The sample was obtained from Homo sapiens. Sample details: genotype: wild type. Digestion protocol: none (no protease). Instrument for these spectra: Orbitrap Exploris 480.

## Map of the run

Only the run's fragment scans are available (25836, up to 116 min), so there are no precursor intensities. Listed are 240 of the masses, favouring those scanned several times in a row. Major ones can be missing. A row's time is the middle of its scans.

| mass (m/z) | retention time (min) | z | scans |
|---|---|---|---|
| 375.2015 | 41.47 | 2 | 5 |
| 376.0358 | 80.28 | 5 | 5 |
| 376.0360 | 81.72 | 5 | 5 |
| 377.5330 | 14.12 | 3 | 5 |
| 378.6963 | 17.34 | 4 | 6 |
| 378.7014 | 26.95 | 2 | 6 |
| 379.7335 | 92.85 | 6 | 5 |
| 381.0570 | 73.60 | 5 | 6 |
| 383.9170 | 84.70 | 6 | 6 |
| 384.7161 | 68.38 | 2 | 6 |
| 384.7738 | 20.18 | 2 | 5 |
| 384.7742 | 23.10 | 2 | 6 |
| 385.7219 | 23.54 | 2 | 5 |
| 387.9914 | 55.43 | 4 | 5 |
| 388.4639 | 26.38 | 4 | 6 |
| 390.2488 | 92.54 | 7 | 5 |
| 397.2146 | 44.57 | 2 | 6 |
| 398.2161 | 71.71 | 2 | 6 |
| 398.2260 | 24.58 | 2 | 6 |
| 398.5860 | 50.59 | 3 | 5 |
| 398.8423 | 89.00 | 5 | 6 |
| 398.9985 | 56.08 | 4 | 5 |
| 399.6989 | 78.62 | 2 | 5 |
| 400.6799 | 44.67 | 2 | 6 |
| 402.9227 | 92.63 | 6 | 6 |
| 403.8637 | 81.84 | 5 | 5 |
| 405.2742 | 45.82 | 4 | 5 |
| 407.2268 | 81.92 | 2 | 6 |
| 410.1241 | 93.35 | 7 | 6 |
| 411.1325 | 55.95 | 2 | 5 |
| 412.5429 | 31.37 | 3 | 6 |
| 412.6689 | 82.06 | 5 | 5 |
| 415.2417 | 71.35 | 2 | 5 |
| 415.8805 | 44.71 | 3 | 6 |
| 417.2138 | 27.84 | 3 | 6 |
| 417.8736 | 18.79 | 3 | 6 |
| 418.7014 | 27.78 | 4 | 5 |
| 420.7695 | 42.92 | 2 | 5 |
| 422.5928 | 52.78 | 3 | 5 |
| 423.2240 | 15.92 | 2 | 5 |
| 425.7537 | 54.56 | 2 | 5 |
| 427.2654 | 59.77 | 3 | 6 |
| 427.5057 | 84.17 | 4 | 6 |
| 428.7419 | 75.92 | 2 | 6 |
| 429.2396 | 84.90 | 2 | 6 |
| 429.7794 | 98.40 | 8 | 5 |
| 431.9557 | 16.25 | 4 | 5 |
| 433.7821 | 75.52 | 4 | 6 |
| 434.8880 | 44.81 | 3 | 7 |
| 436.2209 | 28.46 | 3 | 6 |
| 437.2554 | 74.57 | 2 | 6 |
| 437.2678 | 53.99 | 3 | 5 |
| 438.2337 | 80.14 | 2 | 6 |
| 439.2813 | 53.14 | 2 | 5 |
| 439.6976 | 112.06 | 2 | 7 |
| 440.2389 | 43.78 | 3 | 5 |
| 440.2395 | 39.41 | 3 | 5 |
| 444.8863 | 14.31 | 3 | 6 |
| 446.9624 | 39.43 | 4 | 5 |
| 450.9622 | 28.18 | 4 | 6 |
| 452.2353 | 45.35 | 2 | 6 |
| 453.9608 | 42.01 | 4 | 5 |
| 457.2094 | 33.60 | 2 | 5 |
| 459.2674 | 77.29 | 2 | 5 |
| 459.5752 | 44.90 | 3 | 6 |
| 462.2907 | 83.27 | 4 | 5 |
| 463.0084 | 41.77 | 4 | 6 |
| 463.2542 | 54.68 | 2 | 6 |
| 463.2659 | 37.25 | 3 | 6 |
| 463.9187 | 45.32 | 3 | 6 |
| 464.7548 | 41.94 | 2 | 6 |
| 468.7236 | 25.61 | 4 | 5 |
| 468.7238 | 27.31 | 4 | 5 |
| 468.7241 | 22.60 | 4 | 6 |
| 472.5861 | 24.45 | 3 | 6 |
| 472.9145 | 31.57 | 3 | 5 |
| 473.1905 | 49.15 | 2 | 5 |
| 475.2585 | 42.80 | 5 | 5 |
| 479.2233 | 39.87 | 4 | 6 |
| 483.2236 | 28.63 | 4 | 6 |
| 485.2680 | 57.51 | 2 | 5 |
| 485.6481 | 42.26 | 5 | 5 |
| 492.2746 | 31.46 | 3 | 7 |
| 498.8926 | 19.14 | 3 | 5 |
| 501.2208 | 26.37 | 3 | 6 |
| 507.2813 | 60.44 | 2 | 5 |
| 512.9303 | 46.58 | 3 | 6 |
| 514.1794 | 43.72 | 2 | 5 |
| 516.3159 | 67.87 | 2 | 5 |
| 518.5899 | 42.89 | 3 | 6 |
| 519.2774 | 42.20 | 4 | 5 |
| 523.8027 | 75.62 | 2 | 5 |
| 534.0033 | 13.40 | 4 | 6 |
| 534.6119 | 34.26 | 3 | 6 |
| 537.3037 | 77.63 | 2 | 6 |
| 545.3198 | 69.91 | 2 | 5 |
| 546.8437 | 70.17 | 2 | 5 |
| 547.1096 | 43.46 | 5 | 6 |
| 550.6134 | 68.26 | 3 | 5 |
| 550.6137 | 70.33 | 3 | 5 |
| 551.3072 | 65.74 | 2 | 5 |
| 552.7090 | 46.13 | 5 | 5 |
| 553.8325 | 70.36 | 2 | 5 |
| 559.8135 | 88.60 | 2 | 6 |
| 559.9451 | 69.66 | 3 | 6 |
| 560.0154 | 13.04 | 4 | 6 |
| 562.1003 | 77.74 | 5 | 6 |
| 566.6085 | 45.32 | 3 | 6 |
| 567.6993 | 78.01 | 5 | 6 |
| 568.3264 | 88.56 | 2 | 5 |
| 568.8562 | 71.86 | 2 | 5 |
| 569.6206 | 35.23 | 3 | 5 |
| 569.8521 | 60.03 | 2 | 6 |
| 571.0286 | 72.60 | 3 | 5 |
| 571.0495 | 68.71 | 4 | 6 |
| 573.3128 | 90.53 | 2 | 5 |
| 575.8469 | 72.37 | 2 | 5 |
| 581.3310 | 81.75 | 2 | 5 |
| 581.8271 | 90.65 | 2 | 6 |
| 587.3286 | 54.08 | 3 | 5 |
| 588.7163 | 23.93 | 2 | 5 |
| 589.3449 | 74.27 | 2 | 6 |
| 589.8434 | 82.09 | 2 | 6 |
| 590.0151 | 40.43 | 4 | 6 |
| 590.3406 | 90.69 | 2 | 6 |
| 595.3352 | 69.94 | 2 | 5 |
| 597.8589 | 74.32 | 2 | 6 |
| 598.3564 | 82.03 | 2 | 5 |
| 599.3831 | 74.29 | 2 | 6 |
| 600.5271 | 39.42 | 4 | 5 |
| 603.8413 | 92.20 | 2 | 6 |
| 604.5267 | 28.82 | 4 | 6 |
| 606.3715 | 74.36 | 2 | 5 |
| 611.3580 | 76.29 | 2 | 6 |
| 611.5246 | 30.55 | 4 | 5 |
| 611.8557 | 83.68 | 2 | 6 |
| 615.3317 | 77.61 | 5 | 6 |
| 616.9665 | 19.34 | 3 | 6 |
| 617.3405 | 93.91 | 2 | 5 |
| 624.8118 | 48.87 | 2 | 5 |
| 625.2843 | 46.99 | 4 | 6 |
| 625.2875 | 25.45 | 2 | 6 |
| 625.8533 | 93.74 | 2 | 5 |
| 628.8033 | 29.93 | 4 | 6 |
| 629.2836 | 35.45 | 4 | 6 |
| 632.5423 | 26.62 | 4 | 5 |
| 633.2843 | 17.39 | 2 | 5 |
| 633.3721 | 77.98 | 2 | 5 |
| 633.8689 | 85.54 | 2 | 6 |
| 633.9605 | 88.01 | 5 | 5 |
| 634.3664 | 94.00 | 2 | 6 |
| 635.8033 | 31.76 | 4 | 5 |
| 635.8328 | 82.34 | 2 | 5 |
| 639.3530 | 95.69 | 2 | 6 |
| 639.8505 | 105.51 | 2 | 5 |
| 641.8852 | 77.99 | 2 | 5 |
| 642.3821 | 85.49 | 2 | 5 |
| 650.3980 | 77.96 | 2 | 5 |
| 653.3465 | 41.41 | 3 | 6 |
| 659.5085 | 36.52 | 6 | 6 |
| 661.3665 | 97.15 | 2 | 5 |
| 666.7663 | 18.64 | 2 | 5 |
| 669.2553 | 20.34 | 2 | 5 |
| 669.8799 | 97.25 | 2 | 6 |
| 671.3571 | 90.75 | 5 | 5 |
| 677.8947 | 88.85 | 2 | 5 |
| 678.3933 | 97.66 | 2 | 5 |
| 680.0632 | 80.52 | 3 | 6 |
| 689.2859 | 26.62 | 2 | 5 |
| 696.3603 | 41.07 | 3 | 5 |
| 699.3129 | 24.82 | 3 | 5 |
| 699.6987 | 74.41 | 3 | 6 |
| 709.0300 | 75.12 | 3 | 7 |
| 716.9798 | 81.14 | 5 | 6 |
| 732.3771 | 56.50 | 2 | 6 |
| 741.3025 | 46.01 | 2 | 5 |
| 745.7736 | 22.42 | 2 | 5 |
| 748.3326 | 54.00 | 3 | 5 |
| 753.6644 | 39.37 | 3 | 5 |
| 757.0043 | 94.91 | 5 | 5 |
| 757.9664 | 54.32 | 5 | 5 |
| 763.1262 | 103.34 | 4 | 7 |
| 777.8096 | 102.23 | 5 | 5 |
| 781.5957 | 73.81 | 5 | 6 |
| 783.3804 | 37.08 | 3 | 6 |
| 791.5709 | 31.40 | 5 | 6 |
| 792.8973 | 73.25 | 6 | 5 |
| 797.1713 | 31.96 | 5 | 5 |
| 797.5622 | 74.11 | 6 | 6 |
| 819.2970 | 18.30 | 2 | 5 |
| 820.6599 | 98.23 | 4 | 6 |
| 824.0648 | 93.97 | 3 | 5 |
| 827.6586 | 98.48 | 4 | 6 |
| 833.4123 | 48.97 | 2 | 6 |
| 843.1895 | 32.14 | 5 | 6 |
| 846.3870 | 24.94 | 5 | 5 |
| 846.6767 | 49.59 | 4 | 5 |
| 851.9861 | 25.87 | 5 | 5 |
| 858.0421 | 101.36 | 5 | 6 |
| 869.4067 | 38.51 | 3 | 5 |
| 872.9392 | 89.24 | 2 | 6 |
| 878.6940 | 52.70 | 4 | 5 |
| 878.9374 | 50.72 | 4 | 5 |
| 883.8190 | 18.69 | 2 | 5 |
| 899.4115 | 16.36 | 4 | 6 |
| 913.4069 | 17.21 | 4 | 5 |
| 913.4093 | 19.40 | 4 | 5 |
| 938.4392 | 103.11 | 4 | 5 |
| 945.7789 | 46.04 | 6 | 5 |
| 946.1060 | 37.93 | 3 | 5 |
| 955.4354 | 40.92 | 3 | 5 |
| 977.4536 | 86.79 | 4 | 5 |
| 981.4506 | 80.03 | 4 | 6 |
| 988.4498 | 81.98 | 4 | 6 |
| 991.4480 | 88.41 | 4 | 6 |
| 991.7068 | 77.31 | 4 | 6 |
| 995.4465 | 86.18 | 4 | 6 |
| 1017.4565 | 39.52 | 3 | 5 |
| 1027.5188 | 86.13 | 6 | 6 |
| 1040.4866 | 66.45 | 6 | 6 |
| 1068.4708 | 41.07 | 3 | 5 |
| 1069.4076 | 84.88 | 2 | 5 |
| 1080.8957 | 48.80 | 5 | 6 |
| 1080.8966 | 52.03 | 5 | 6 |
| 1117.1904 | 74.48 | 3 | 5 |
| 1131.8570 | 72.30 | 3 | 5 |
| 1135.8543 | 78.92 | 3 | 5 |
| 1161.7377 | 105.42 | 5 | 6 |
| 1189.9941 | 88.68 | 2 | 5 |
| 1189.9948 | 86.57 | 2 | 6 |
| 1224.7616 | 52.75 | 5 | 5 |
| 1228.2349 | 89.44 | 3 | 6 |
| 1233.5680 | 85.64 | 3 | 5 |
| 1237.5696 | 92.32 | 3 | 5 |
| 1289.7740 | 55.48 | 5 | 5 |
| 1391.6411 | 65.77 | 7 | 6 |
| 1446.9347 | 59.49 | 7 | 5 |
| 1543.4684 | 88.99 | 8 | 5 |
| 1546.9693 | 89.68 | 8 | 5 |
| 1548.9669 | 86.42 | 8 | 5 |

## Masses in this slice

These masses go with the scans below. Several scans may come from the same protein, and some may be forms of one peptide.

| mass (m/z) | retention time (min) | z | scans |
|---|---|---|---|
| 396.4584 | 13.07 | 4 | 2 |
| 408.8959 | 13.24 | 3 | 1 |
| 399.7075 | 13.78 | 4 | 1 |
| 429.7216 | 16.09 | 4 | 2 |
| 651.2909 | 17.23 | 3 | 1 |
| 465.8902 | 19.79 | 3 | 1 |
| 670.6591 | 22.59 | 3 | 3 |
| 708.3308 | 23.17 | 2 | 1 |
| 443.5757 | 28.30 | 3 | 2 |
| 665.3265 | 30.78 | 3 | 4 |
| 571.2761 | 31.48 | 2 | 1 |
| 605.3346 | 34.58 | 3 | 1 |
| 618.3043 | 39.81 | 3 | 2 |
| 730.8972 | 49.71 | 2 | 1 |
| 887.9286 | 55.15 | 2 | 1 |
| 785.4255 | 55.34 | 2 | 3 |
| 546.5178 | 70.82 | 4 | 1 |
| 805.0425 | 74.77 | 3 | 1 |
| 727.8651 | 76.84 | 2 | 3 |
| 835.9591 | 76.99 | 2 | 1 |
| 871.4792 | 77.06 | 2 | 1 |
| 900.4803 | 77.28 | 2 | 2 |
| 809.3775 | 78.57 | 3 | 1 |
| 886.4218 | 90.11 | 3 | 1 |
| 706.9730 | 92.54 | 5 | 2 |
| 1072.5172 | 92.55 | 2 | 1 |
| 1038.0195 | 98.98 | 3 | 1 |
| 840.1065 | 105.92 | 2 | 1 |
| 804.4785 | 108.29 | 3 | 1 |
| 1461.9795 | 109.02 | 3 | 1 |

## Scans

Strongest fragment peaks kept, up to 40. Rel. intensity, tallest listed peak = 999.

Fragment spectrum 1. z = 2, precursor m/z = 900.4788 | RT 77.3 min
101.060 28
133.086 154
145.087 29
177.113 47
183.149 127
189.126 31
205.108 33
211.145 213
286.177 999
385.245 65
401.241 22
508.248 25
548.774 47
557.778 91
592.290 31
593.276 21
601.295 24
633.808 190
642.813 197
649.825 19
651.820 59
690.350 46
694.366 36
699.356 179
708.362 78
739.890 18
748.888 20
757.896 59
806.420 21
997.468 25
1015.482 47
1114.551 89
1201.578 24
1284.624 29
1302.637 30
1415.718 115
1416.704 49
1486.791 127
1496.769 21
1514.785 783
Plausible peptides:
1) EEQGGSSRALVSTLVPLG (probable)
Fragment annotation: internal-PL-CO at 183.149; y2 at 189.126; internal-PL at 211.145; y3 at 286.177; y4 at 385.245; internal-LVST at 401.241; b10^2+ at 508.248; b11-H2O^2+ at 548.774; b11^2+ at 557.778; b12-H2O^2+ at 592.290; b12^2+ at 601.295; b13-H2O^2+ at 642.813; b13^2+ at 651.820; b14-H2O^2+ at 699.356; b14^2+ at 708.362; b15-H2O^2+ at 748.888; b15^2+ at 757.896; b16^2+ at 806.420; b10-H2O at 997.468; b10 at 1015.482; b11 at 1114.551; b12 at 1201.578; b13-H2O at 1284.624; b13 at 1302.637; b14 at 1415.718; a15 at 1486.791; b15-H2O at 1496.769; b15 at 1514.785

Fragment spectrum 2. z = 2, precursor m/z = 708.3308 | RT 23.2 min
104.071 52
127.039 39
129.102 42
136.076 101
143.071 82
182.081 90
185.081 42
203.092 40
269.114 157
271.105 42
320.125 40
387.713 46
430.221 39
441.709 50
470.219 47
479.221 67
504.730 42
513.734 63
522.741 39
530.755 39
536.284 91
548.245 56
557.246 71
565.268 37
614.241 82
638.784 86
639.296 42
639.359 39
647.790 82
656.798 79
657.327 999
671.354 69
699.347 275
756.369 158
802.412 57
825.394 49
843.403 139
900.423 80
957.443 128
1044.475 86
Plausible peptides: not identified

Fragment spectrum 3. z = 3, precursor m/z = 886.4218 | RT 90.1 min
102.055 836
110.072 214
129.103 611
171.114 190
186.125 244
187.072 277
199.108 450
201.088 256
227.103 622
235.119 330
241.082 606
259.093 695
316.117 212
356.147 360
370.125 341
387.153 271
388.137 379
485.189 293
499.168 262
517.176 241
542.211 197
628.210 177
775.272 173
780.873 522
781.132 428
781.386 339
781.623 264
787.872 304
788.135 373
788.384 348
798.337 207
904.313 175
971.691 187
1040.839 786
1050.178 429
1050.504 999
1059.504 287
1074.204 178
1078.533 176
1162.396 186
Plausible peptides:
1) EEEEEEEEEEPVKEAPGKRKKE (probable)
Fragment annotation: a1 at 102.055; b2-H2O at 241.082; b2 at 259.093; internal-EEP at 356.147; b3-H2O at 370.125; b3 at 388.137; internal-EEEP at 485.189; b4-H2O at 499.168; b4 at 517.176; b5-H2O at 628.210; b6 at 775.272; b7 at 904.313; b9 at 1162.396

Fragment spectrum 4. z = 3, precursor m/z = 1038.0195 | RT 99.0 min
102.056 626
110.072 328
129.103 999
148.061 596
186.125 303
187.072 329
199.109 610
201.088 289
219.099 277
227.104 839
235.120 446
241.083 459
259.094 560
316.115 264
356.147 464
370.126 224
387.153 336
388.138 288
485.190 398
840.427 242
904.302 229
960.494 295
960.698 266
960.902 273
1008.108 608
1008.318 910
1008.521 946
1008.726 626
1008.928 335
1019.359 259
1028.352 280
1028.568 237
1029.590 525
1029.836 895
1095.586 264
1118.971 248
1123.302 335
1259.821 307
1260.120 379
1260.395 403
Plausible peptides:
1) EEEEEEEEEEEEEEEENEDHQMNC[Carbamidomethyl] (uncertain)
Fragment annotation: a1 at 102.056; Imm-H at 110.072; b2-H2O at 241.083; b2 at 259.094; b3-H2O at 370.126; b3 at 388.138; b7 at 904.302

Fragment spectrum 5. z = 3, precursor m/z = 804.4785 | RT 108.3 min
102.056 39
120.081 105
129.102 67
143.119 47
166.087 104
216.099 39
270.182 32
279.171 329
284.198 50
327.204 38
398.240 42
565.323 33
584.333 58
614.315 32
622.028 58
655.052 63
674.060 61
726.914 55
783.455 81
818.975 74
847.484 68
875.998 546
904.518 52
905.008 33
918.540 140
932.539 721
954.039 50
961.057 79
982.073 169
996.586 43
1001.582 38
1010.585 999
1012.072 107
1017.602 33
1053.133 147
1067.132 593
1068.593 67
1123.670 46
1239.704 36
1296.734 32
Plausible peptides:
1) SQGLLDRKEVLGGVIAGGLVGLIF (secure)
Fragment annotation: Imm-E at 102.056; Imm-F at 120.081; y1 at 166.087; b2 at 216.099; internal-VLG at 270.182; y2 at 279.171; internal-GLL at 284.198; internal-VLGG at 327.204; b6 at 614.315; b14^2+ at 726.914; b15^2+ at 783.455; b16^2+ at 818.975; b17^2+ at 847.484; b18^2+ at 875.998; b19^2+ at 932.539; b20^2+ at 982.073; b21-H2O^2+ at 1001.582; b21^2+ at 1010.585; b22^2+ at 1067.132; b23^2+ at 1123.670; b11 at 1239.704; b12 at 1296.734

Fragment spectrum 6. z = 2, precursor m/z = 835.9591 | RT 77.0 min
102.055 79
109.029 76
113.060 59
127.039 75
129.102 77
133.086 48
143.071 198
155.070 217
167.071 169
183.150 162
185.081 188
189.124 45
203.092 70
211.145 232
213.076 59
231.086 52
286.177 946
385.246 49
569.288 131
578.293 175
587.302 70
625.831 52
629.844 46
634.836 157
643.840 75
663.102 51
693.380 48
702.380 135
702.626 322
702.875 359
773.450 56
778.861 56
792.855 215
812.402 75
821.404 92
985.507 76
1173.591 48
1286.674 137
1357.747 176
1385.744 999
Against scan 1, the neutral mass is about 129.04 Da lighter. The peaks in common include scan 1's y2, y3 and y4. Shifted by that mass, divided by the ion's charge: that scan's b11 to 985.507 (b10 here), b13 to 1173.591 (b12 here), b13^2+ to 587.302 (b12^2+ here), b14 to 1286.674 (b13 here), b14^2+ to 643.840 (b13^2+ here).
Plausible peptides:
1) EQGGSSRALVSTLVPLG (probable)
Fragment annotation: a1 at 102.055; internal-PL-CO at 183.150; y2 at 189.124; internal-PL at 211.145; y3 at 286.177; y4 at 385.246; b12-H2O^2+ at 578.293; b12^2+ at 587.302; b13-H2O^2+ at 634.836; b13^2+ at 643.840; b14^2+ at 693.380; b10 at 985.507; b12 at 1173.591; b13 at 1286.674; a14 at 1357.747; b14 at 1385.744

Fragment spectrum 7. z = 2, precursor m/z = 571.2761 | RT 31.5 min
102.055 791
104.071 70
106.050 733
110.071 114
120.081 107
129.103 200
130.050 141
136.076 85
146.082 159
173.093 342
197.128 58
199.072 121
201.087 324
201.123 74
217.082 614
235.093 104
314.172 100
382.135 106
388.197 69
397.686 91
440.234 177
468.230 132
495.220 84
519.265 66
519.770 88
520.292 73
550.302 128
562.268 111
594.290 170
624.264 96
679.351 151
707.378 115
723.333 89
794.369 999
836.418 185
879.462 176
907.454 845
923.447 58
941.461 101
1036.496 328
Plausible peptides:
1) AELVHEDIES (secure)
Fragment annotation: Imm-E at 102.055; y1 at 106.050; Imm-H at 110.071; a2 at 173.093; b2 at 201.087; y2-H2O at 217.082; y2 at 235.093; b3 at 314.172; internal-HED at 382.135; b7^2+ at 397.686; internal-HEDI at 495.220; b5 at 550.302; p-H2O^2+ at 562.268; b7 at 794.369; a8 at 879.462; b8 at 907.454; y8-H2O at 923.447; y8 at 941.461; b9 at 1036.496

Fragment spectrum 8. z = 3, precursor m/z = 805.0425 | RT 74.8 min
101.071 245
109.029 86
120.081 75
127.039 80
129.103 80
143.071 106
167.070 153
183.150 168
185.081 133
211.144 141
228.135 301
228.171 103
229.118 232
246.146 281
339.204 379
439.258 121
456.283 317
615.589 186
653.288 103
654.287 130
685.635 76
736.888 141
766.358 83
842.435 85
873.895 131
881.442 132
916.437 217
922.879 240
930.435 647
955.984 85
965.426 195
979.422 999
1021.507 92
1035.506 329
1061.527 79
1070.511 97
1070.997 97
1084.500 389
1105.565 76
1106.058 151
Plausible peptides: no peptide assigned

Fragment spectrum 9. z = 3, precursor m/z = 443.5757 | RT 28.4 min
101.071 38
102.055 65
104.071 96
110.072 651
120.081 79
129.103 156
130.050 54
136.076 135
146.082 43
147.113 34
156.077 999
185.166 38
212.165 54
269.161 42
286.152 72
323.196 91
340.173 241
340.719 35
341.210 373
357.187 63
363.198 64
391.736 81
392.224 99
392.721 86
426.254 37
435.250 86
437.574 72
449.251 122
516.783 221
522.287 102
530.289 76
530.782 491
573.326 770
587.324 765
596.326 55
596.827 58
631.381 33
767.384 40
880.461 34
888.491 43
Plausible peptides:
1) [Acetyl]-SRPSSRAIYLH (secure)
Fragment annotation: a1 at 102.055; Imm-H at 110.072; b1 at 130.050; Imm-Y at 136.076; y1 at 156.077; y2 at 269.161; b2 at 286.152; b6^2+ at 357.187; p-H2O^3+ at 437.574; b8^2+ at 449.251; y9^2+ at 522.287; b9^2+ at 530.782; b10^2+ at 587.324; b7-NH3 at 767.384; b8-NH3 at 880.461

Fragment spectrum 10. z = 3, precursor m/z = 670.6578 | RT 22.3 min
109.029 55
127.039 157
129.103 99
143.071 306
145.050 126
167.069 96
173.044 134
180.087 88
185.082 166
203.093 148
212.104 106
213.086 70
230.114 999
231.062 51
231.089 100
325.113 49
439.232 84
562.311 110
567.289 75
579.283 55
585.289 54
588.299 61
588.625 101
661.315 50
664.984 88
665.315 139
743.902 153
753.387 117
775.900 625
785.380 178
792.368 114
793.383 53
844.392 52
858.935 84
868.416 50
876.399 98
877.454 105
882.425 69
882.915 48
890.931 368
Plausible peptides:
1) DDPRPPNPPKPM[Oxidation]PNPNPN (uncertain)
Fragment annotation: y2-H2O at 212.104; y2-NH3 at 213.086; y2 at 230.114; b2 at 231.062; internal-PRPPN at 562.311; p-NH3^3+ at 664.984; p-NH3^3+ iso1 at 665.315; b14^2+ at 785.380; b7 at 792.368; b16^2+ at 890.931

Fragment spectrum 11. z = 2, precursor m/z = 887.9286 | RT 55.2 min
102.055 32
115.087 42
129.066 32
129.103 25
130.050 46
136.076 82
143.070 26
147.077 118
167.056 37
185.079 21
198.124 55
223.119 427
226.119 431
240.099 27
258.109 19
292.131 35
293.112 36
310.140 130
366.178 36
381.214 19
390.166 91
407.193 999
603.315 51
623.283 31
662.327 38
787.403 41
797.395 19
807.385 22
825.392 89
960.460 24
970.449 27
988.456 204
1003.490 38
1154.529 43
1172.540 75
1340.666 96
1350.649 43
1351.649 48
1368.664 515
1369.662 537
Plausible peptides:
1) EVHPAQYYPSPVPQY (secure)
Fragment annotation: a1 at 102.055; Imm-Y at 136.076; internal-PQ-CO at 198.124; internal-PQ at 226.119; y2-H2O at 292.131; y2-NH3 at 293.112; y2 at 310.140; b3 at 366.178; internal-PSPV at 381.214; y3-NH3 at 390.166; y3 at 407.193; y5 at 603.315; internal-PAQYY at 623.283; b6 at 662.327; y7 at 787.403; b14^2+ at 797.395; b7-H2O at 807.385; b7 at 825.392; a8 at 960.460; b8-H2O at 970.449; b8 at 988.456; b10-H2O at 1154.529; b10 at 1172.540; a12 at 1340.666; b12-H2O at 1350.649; b12-H2O iso1 at 1351.649; b12 at 1368.664; b12 iso1 at 1369.662

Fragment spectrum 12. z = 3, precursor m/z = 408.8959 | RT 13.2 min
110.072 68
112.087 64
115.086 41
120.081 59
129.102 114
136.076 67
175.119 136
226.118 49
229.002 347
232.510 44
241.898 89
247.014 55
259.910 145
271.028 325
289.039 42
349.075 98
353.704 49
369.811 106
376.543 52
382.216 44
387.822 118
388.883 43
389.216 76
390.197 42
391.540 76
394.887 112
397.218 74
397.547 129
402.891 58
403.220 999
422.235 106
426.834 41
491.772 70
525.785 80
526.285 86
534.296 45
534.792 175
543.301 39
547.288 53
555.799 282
Plausible peptides:
1) PQRHFRVER (probable)
Fragment annotation: Imm-H at 110.072; Imm-R-NH3 at 112.087; Imm-F at 120.081; y1 at 175.119; b2 at 226.118; y5^2+ at 353.704; y8^3+ at 376.543; b3 at 382.216; p-H2O^3+ at 402.891; p-NH3^3+ at 403.220; y6^2+ at 422.235; y7-NH3^2+ at 491.772; b8^2+ at 525.785; b8^2+ iso1 at 526.285; y8-NH3^2+ at 555.799

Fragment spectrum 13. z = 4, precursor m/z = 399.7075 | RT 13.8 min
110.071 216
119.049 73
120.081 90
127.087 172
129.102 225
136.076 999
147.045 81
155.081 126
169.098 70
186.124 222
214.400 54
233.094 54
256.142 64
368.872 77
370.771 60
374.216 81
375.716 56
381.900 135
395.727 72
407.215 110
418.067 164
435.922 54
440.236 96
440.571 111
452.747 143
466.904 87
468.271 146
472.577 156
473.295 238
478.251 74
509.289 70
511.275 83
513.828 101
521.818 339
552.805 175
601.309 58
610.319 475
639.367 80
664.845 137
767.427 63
Plausible peptides:
1) YNVDSLHQKHQRA (secure)
Fragment annotation: Imm-H at 110.071; Imm-Y at 136.076; y4^2+ at 256.142; y9^3+ at 368.872; y3 at 374.216; y10^3+ at 407.215; y11^3+ at 440.236; y11^3+ iso1 at 440.571; y7^2+ at 452.747; y12^3+ at 478.251; y8^2+ at 509.289; y4 at 511.275; y9^2+ at 552.805; y10-H2O^2+ at 601.309; y10^2+ at 610.319; y5 at 639.367; y6 at 767.427

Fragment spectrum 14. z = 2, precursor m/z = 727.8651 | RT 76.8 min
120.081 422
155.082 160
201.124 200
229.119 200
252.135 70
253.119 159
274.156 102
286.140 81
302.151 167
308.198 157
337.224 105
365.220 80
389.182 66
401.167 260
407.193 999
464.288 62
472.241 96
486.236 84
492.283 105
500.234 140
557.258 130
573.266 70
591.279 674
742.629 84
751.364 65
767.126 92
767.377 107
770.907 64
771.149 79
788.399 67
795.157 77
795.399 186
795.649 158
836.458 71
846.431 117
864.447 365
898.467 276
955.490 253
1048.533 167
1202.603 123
Plausible peptides:
1) DLGDVGPPIPSPGFS (secure)
Fragment annotation: Imm-F at 120.081; internal-GP at 155.082; a2 at 201.124; b2 at 229.119; internal-GPP at 252.135; y2 at 253.119; b3 at 286.140; internal-PGF at 302.151; internal-PPI at 308.198; internal-GPPI at 365.220; y4-H2O at 389.182; b4 at 401.167; y4 at 407.193; a5 at 472.241; internal-PSPGF at 486.236; internal-PPIPS at 492.283; b5 at 500.234; b6 at 557.258; y6-H2O at 573.266; y6 at 591.279; b8 at 751.364; a9 at 836.458; b9-H2O at 846.431; b9 at 864.447; y9 at 898.467; y10 at 955.490; b11 at 1048.533; b13 at 1202.603

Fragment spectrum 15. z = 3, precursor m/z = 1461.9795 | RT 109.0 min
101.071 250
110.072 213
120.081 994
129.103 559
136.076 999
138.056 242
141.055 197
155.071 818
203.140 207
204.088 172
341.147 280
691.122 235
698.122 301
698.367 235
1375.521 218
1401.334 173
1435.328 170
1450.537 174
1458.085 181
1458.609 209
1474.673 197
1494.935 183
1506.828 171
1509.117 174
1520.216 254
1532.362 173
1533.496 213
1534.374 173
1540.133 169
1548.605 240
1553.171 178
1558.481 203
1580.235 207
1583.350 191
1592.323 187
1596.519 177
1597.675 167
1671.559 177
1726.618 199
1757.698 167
Plausible peptides: unassigned

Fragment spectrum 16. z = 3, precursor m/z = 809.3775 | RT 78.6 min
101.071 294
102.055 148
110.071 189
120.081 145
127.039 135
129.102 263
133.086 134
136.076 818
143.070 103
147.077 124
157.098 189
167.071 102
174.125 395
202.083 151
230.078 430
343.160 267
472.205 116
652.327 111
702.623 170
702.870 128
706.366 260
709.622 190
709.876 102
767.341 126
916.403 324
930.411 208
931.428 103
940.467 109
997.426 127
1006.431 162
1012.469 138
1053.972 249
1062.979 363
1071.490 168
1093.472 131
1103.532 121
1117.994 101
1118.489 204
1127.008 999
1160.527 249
Plausible peptides:
1) NDLEDKNSPFYYDWHSLQVG-[Amidated] (secure)
Fragment annotation: Imm-Q at 101.071; Imm-E at 102.055; Imm-H at 110.071; Imm-F at 120.081; Imm-Y at 136.076; y2 at 174.125; a2 at 202.083; b2 at 230.078; b3 at 343.160; b4 at 472.205; b8 at 916.403; y8 at 940.467; b16-H2O^2+ at 997.426; b16^2+ at 1006.431; b17-H2O^2+ at 1053.972; b17^2+ at 1062.979; y9 at 1103.532; b18-H2O^2+ at 1117.994; b18-NH3^2+ at 1118.489; b18^2+ at 1127.008; b10 at 1160.527

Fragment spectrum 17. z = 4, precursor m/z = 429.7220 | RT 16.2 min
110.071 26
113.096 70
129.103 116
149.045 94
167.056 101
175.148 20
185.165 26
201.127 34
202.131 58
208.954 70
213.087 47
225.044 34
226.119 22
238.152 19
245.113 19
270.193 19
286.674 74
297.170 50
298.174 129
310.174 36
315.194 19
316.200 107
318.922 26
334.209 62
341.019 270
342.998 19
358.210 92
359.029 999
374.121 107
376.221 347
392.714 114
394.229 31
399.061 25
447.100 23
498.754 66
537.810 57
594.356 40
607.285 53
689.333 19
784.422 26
Plausible peptides:
1) DKPEHIPDPDAKKPE (probable)
Fragment annotation: Imm-H at 110.071; b2-H2O at 226.119; y2 at 245.113; y5^2+ at 286.674; y7^2+ at 392.714; y9^2+ at 498.754; b5 at 607.285; y7 at 784.422

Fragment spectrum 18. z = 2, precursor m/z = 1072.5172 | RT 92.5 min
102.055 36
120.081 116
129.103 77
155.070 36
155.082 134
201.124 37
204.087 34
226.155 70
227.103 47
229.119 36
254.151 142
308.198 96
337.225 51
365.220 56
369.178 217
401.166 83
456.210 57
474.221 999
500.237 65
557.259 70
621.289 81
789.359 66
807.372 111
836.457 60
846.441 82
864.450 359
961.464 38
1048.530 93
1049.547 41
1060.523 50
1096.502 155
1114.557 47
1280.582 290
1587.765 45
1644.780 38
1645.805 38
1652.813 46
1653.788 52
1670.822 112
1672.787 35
Compared with scan 14, the neutral mass is about 689.30 Da heavier. The peaks in common include scan 14's b2, b4, b5, b6, b9 and b11. Moved by the same mass: scan 14's y4 to 1096.502 (y11 here), y6 to 1280.582 (y13 here), y9 to 1587.765 (y16 here), y10 to 1644.780 (y17 here).
Plausible peptides:
1) DLGDVGPPIPSPGFSSFPGVDS (probable)
Fragment annotation: Imm-F at 120.081; internal-GP at 155.082; a2 at 201.124; b2 at 229.119; internal-VGP at 254.151; internal-PPI at 308.198; internal-GPPI at 365.220; internal-DVGP at 369.178; b4 at 401.166; y5-H2O at 456.210; y5 at 474.221; b5 at 500.237; b6 at 557.259; y6 at 621.289; a9 at 836.457; b9-H2O at 846.441; b9 at 864.450; b11 at 1048.530; y11 at 1096.502; y13 at 1280.582; y16 at 1587.765; y17 at 1644.780; b17-H2O at 1652.813; b17 at 1670.822

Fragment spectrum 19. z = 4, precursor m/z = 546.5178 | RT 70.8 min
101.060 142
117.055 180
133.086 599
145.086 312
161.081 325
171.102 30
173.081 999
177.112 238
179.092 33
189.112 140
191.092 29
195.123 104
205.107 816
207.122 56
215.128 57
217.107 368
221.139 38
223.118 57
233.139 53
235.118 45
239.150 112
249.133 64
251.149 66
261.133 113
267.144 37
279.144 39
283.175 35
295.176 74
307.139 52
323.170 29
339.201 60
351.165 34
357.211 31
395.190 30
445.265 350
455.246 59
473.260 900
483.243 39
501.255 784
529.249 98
Plausible peptides: unassigned

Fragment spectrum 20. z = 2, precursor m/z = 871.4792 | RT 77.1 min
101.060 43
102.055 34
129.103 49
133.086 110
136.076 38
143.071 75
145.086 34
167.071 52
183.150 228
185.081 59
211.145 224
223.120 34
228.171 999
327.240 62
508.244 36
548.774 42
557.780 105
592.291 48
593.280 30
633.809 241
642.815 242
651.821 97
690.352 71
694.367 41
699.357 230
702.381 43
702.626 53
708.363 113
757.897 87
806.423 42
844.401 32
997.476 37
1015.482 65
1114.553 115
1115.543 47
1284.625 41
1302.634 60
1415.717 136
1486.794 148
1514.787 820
Relative to scan 1, this peptide measures about 58.00 Da lighter. The peaks in common include scan 1's b11^2+, b13, b13^2+, b14, b14^2+, b15, b15^2+ and b16^2+. Shifted by that mass: scan 1's y3 to 228.171 (y2 here), y4 to 327.240 (y3 here).
Plausible peptides:
1) EEQGGSSRALVSTLVPL-[Amidated] (probable)
Fragment annotation: a1 at 102.055; y2 at 228.171; y3 at 327.240; b10^2+ at 508.244; b11-H2O^2+ at 548.774; b11^2+ at 557.780; b12-H2O^2+ at 592.291; b13-H2O^2+ at 642.815; b13^2+ at 651.821; b14-H2O^2+ at 699.357; b14^2+ at 708.363; b15^2+ at 757.897; b16^2+ at 806.423; b10-H2O at 997.476; b10 at 1015.482; b11 at 1114.553; b13-H2O at 1284.625; b13 at 1302.634; b14 at 1415.717; a15 at 1486.794; b15 at 1514.787

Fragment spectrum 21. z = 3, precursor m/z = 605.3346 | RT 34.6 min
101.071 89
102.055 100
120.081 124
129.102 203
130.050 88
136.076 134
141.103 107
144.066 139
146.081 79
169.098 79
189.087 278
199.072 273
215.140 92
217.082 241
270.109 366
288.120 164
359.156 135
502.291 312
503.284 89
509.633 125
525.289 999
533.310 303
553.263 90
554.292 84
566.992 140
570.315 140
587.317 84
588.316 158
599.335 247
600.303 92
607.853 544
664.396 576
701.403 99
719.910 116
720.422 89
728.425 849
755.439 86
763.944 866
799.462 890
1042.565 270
Plausible peptides:
1) DTAAQITQRKLEAARAA (probable)
Fragment annotation: Imm-Q at 101.071; Imm-E at 102.055; a2 at 189.087; b2-H2O at 199.072; internal-IT at 215.140; b2 at 217.082; b3-H2O at 270.109; b3 at 288.120; b4 at 359.156; y14^3+ at 509.633; y15^3+ at 533.310; y16^3+ at 566.992; y6 at 588.316; p-H2O^3+ at 599.335; b6 at 600.303; y11^2+ at 607.853; y12^2+ at 664.396; y7 at 701.403; y13-NH3^2+ at 719.910; y13^2+ at 728.425; y14^2+ at 763.944; y15^2+ at 799.462

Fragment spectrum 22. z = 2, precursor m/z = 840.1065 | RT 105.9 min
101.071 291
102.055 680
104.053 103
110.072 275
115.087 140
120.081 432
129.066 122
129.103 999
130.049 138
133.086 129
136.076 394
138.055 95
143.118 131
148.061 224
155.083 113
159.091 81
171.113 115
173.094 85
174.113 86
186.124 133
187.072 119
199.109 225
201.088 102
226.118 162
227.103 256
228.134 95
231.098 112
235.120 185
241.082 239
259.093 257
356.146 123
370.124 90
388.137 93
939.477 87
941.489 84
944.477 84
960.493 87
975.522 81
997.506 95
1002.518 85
Plausible peptides: unassigned

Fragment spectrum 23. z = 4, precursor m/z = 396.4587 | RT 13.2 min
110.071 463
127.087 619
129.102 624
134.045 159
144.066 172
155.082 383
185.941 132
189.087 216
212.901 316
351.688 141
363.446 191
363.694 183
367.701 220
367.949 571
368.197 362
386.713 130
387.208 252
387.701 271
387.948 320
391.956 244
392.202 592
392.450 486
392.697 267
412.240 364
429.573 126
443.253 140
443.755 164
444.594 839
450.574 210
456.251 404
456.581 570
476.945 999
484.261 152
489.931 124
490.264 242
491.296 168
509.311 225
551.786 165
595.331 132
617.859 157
Plausible peptides:
1) GAPQQLSEASVALPTN (uncertain)
Fragment annotation: p-H2O^4+ at 391.956; p-NH3^4+ at 392.202; p-NH3^4+ iso1 at 392.450; p-NH3^4+ iso2 at 392.697; b6 at 595.331

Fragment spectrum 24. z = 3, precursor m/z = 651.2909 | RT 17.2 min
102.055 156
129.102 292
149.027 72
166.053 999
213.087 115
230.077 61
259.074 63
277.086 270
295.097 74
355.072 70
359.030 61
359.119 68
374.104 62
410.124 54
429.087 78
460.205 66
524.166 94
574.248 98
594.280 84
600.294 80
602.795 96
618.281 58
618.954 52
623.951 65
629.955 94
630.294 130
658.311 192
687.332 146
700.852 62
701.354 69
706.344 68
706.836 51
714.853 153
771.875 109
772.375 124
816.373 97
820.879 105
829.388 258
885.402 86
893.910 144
Plausible peptides:
1) DSKENIEKNEQINDEM[Oxidation] (secure)
Fragment annotation: Imm-E at 102.055; y1 at 166.053; internal-ND at 230.077; y2-H2O at 277.086; y2 at 295.097; internal-NDE at 359.119; y3 at 410.124; b4 at 460.205; y4 at 524.166; b5 at 574.248; b10^2+ at 594.280; p-CH4SO^3+ at 629.955; p-CH4SO^3+ iso1 at 630.294; b11^2+ at 658.311; b6 at 687.332; b12-NH3^2+ at 706.344; b12^2+ at 714.853; b13^2+ at 771.875; b13^2+ iso1 at 772.375; b7 at 816.373; b14-NH3^2+ at 820.879; b14^2+ at 829.388; b15-NH3^2+ at 885.402; b15^2+ at 893.910

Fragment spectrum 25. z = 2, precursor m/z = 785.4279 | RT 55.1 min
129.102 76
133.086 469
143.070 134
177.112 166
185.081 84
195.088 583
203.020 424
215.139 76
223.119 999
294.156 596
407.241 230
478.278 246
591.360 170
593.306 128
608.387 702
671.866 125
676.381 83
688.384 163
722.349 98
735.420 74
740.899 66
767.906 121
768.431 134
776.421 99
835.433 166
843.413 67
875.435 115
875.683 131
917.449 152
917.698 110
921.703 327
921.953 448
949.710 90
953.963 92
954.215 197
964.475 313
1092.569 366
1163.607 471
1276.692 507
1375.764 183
Plausible peptides:
1) GHVLAKELEAFREA (secure)
Fragment annotation: b2 at 195.088; b3 at 294.156; b4 at 407.241; b5 at 478.278; y5 at 593.306; b12^2+ at 676.381; y12^2+ at 688.384; y6 at 722.349; b7 at 735.420; b13^2+ at 740.899; p-H2O^2+ at 776.421; y7 at 835.433; y8 at 964.475; y9 at 1092.569; y10 at 1163.607; y11 at 1276.692; y12 at 1375.764

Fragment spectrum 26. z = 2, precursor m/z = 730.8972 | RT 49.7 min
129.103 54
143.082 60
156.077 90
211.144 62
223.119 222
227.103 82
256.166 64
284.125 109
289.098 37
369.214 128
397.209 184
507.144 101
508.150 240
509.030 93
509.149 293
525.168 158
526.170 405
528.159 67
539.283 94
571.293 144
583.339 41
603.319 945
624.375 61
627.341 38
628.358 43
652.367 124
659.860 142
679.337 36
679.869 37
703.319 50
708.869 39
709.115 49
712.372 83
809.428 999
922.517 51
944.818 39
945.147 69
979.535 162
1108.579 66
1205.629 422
Plausible peptides:
1) AALPEGLPEASRLH (secure)
Fragment annotation: b2 at 143.082; y1 at 156.077; internal-LP at 211.144; internal-PE at 227.103; b3 at 256.166; internal-PEG at 284.125; internal-LPEG at 397.209; b6 at 539.283; y5 at 583.339; y11^2+ at 603.319; a7 at 624.375; b7 at 652.367; y12^2+ at 659.860; y6 at 712.372; y7 at 809.428; y8 at 922.517; y9 at 979.535; y10 at 1108.579; y11 at 1205.629

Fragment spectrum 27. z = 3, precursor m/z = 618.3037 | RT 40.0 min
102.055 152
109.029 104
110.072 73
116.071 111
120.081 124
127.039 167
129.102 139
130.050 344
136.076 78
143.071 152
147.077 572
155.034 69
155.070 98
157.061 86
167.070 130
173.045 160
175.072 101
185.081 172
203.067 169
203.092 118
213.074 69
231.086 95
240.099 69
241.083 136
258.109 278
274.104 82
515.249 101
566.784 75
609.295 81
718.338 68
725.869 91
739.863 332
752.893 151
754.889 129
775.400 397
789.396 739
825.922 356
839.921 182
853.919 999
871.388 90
Plausible peptides:
1) SDAASPRGEPRAPWVEQ (probable)
Fragment annotation: Imm-E at 102.055; y1-NH3 at 130.050; y1 at 147.077; a2 at 175.072; b2 at 203.067; y2-H2O at 258.109; b3 at 274.104; b14^2+ at 739.863; y13^2+ at 754.889; b15^2+ at 789.396; y15^2+ at 825.922; b16^2+ at 853.919; b9 at 871.388

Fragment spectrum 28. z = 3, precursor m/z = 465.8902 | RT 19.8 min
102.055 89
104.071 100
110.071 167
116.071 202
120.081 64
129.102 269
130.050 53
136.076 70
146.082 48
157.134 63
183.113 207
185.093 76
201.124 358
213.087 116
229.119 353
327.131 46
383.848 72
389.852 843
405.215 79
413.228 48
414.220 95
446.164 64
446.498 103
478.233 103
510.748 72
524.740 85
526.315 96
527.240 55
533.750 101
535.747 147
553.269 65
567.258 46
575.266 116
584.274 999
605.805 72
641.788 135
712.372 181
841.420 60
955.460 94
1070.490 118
Plausible peptides:
1) LDPDNEGELRHT (secure)
Fragment annotation: y1-H2O at 102.055; Imm-H at 110.071; internal-DP-CO at 185.093; a2 at 201.124; internal-DP at 213.087; b2 at 229.119; internal-PDN at 327.131; y10^3+ at 389.852; y3 at 413.228; y8^2+ at 478.233; y4 at 526.315; y9-NH3^2+ at 527.240; y9^2+ at 535.747; y10-H2O^2+ at 575.266; y10^2+ at 584.274; y11^2+ at 641.788; y6 at 712.372; y7 at 841.420; y8 at 955.460; y9 at 1070.490

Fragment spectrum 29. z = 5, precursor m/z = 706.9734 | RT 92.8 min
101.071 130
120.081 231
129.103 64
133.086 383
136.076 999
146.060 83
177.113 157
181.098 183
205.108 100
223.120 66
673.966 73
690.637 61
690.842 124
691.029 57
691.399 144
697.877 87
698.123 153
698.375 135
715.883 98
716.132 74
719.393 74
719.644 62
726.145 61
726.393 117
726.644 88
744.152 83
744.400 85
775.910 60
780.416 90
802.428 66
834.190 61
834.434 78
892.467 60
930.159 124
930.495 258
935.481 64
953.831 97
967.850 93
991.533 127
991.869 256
Plausible peptides: not identified

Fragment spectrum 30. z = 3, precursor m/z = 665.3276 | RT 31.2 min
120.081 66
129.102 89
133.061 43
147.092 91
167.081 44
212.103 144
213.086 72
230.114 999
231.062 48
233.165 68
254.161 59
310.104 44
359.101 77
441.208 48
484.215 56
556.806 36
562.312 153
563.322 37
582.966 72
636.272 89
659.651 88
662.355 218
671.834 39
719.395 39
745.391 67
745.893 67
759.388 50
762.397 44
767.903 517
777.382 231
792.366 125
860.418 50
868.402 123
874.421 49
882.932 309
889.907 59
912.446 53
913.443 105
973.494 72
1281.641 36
Plausible peptides:
1) DDPRPPNPPKPMPNPNPN (probable)
Fragment annotation: y1 at 133.061; y2-H2O at 212.103; y2-NH3 at 213.086; y2 at 230.114; b2 at 231.062; internal-PR at 254.161; b3-H2O at 310.104; y4 at 441.208; b4 at 484.215; internal-PRPPN at 562.312; p-NH3^3+ at 659.651; b12^2+ at 671.834; b14^2+ at 777.382; b7 at 792.366; b16-NH3^2+ at 874.421; b16^2+ at 882.932

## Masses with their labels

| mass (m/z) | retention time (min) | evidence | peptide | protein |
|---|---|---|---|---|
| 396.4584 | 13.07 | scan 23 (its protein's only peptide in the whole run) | GAPQQLSEASVALPTN (only a guess) | ISX, if the peptide is right (rests on one peptide) |
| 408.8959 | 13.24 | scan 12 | PQRHFRVER | EPS8L2 |
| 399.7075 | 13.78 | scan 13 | YNVDSLHQKHQRA | ADAM10 |
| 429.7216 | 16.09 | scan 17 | DKPEHIPDPDAKKPE | CALR |
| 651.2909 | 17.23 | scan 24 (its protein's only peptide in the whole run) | DSKENIEKNEQINDEM[Oxidation] | SCG2 (rests on one peptide) |
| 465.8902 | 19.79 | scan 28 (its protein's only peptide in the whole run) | LDPDNEGELRHT | SLC39A10 (rests on one peptide) |
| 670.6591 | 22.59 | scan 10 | DDPRPPNPPKPM[Oxidation]PNPNPN (uncertain) | CD99, if the peptide is right |
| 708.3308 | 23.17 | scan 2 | unlabelled | - |
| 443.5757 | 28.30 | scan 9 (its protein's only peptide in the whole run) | [Acetyl]-SRPSSRAIYLH | EPS8L3 (rests on one peptide) |
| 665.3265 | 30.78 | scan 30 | DDPRPPNPPKPMPNPNPN | CD99 |
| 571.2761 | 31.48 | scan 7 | AELVHEDIES | EPS8L2 |
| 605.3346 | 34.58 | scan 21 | DTAAQITQRKLEAARAA | HLA-C |
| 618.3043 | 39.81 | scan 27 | SDAASPRGEPRAPWVEQ | HLA-C |
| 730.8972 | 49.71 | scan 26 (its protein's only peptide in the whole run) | AALPEGLPEASRLH | GDF15 (rests on one peptide) |
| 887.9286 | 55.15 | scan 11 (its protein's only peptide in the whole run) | EVHPAQYYPSPVPQY | TMPRSS2 (rests on one peptide) |
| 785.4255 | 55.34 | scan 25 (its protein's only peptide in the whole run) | GHVLAKELEAFREA | IGF2 (rests on one peptide) |
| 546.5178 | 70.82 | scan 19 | unlabelled | - |
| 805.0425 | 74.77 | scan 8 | unlabelled | - |
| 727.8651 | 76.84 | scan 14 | DLGDVGPPIPSPGFS | OLFM4 |
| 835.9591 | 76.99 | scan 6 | EQGGSSRALVSTLVPLG | PIGR |
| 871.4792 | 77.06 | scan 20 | EEQGGSSRALVSTLVPL-[Amidated] | PIGR |
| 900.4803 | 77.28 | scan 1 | EEQGGSSRALVSTLVPLG | PIGR |
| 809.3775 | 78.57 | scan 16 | NDLEDKNSPFYYDWHSLQVG-[Amidated] | FXYD3 |
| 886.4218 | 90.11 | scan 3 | EEEEEEEEEEPVKEAPGKRKKE | NCL |
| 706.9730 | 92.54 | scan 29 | unlabelled | - |
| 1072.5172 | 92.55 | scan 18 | DLGDVGPPIPSPGFSSFPGVDS | OLFM4 |
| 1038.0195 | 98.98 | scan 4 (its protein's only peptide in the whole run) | EEEEEEEEEEEEEEEENEDHQMNC[Carbamidomethyl] (only a guess) | MYT1L, if the peptide is right (rests on one peptide) |
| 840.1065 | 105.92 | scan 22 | unlabelled | - |
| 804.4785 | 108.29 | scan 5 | SQGLLDRKEVLGGVIAGGLVGLIF | SDC1 |
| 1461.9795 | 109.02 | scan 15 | unlabelled | - |

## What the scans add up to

- Scans 1, 6 and 20: 3 peptides of Polymeric immunoglobulin receptor (PIGR, P01833). These scans cover residues 631-648 of its 764 residues.
- Scans 7 and 12: 2 peptides of Epidermal growth factor receptor kinase substrate 8-like protein 2 (EPS8L2, Q9H6S3). These scans cover residues 160-169 and 608-616 of its 715 residues.
- Scans 14 and 18: 2 peptides of Olfactomedin-4 (OLFM4, Q6UX06). These scans cover residues 21-42 of its 510 residues.
- Scans 21 and 27: 2 peptides of HLA class I histocompatibility antigen, C alpha chain (HLA-C, P10321). These scans cover residues 62-78 and 161-177 of its 366 residues.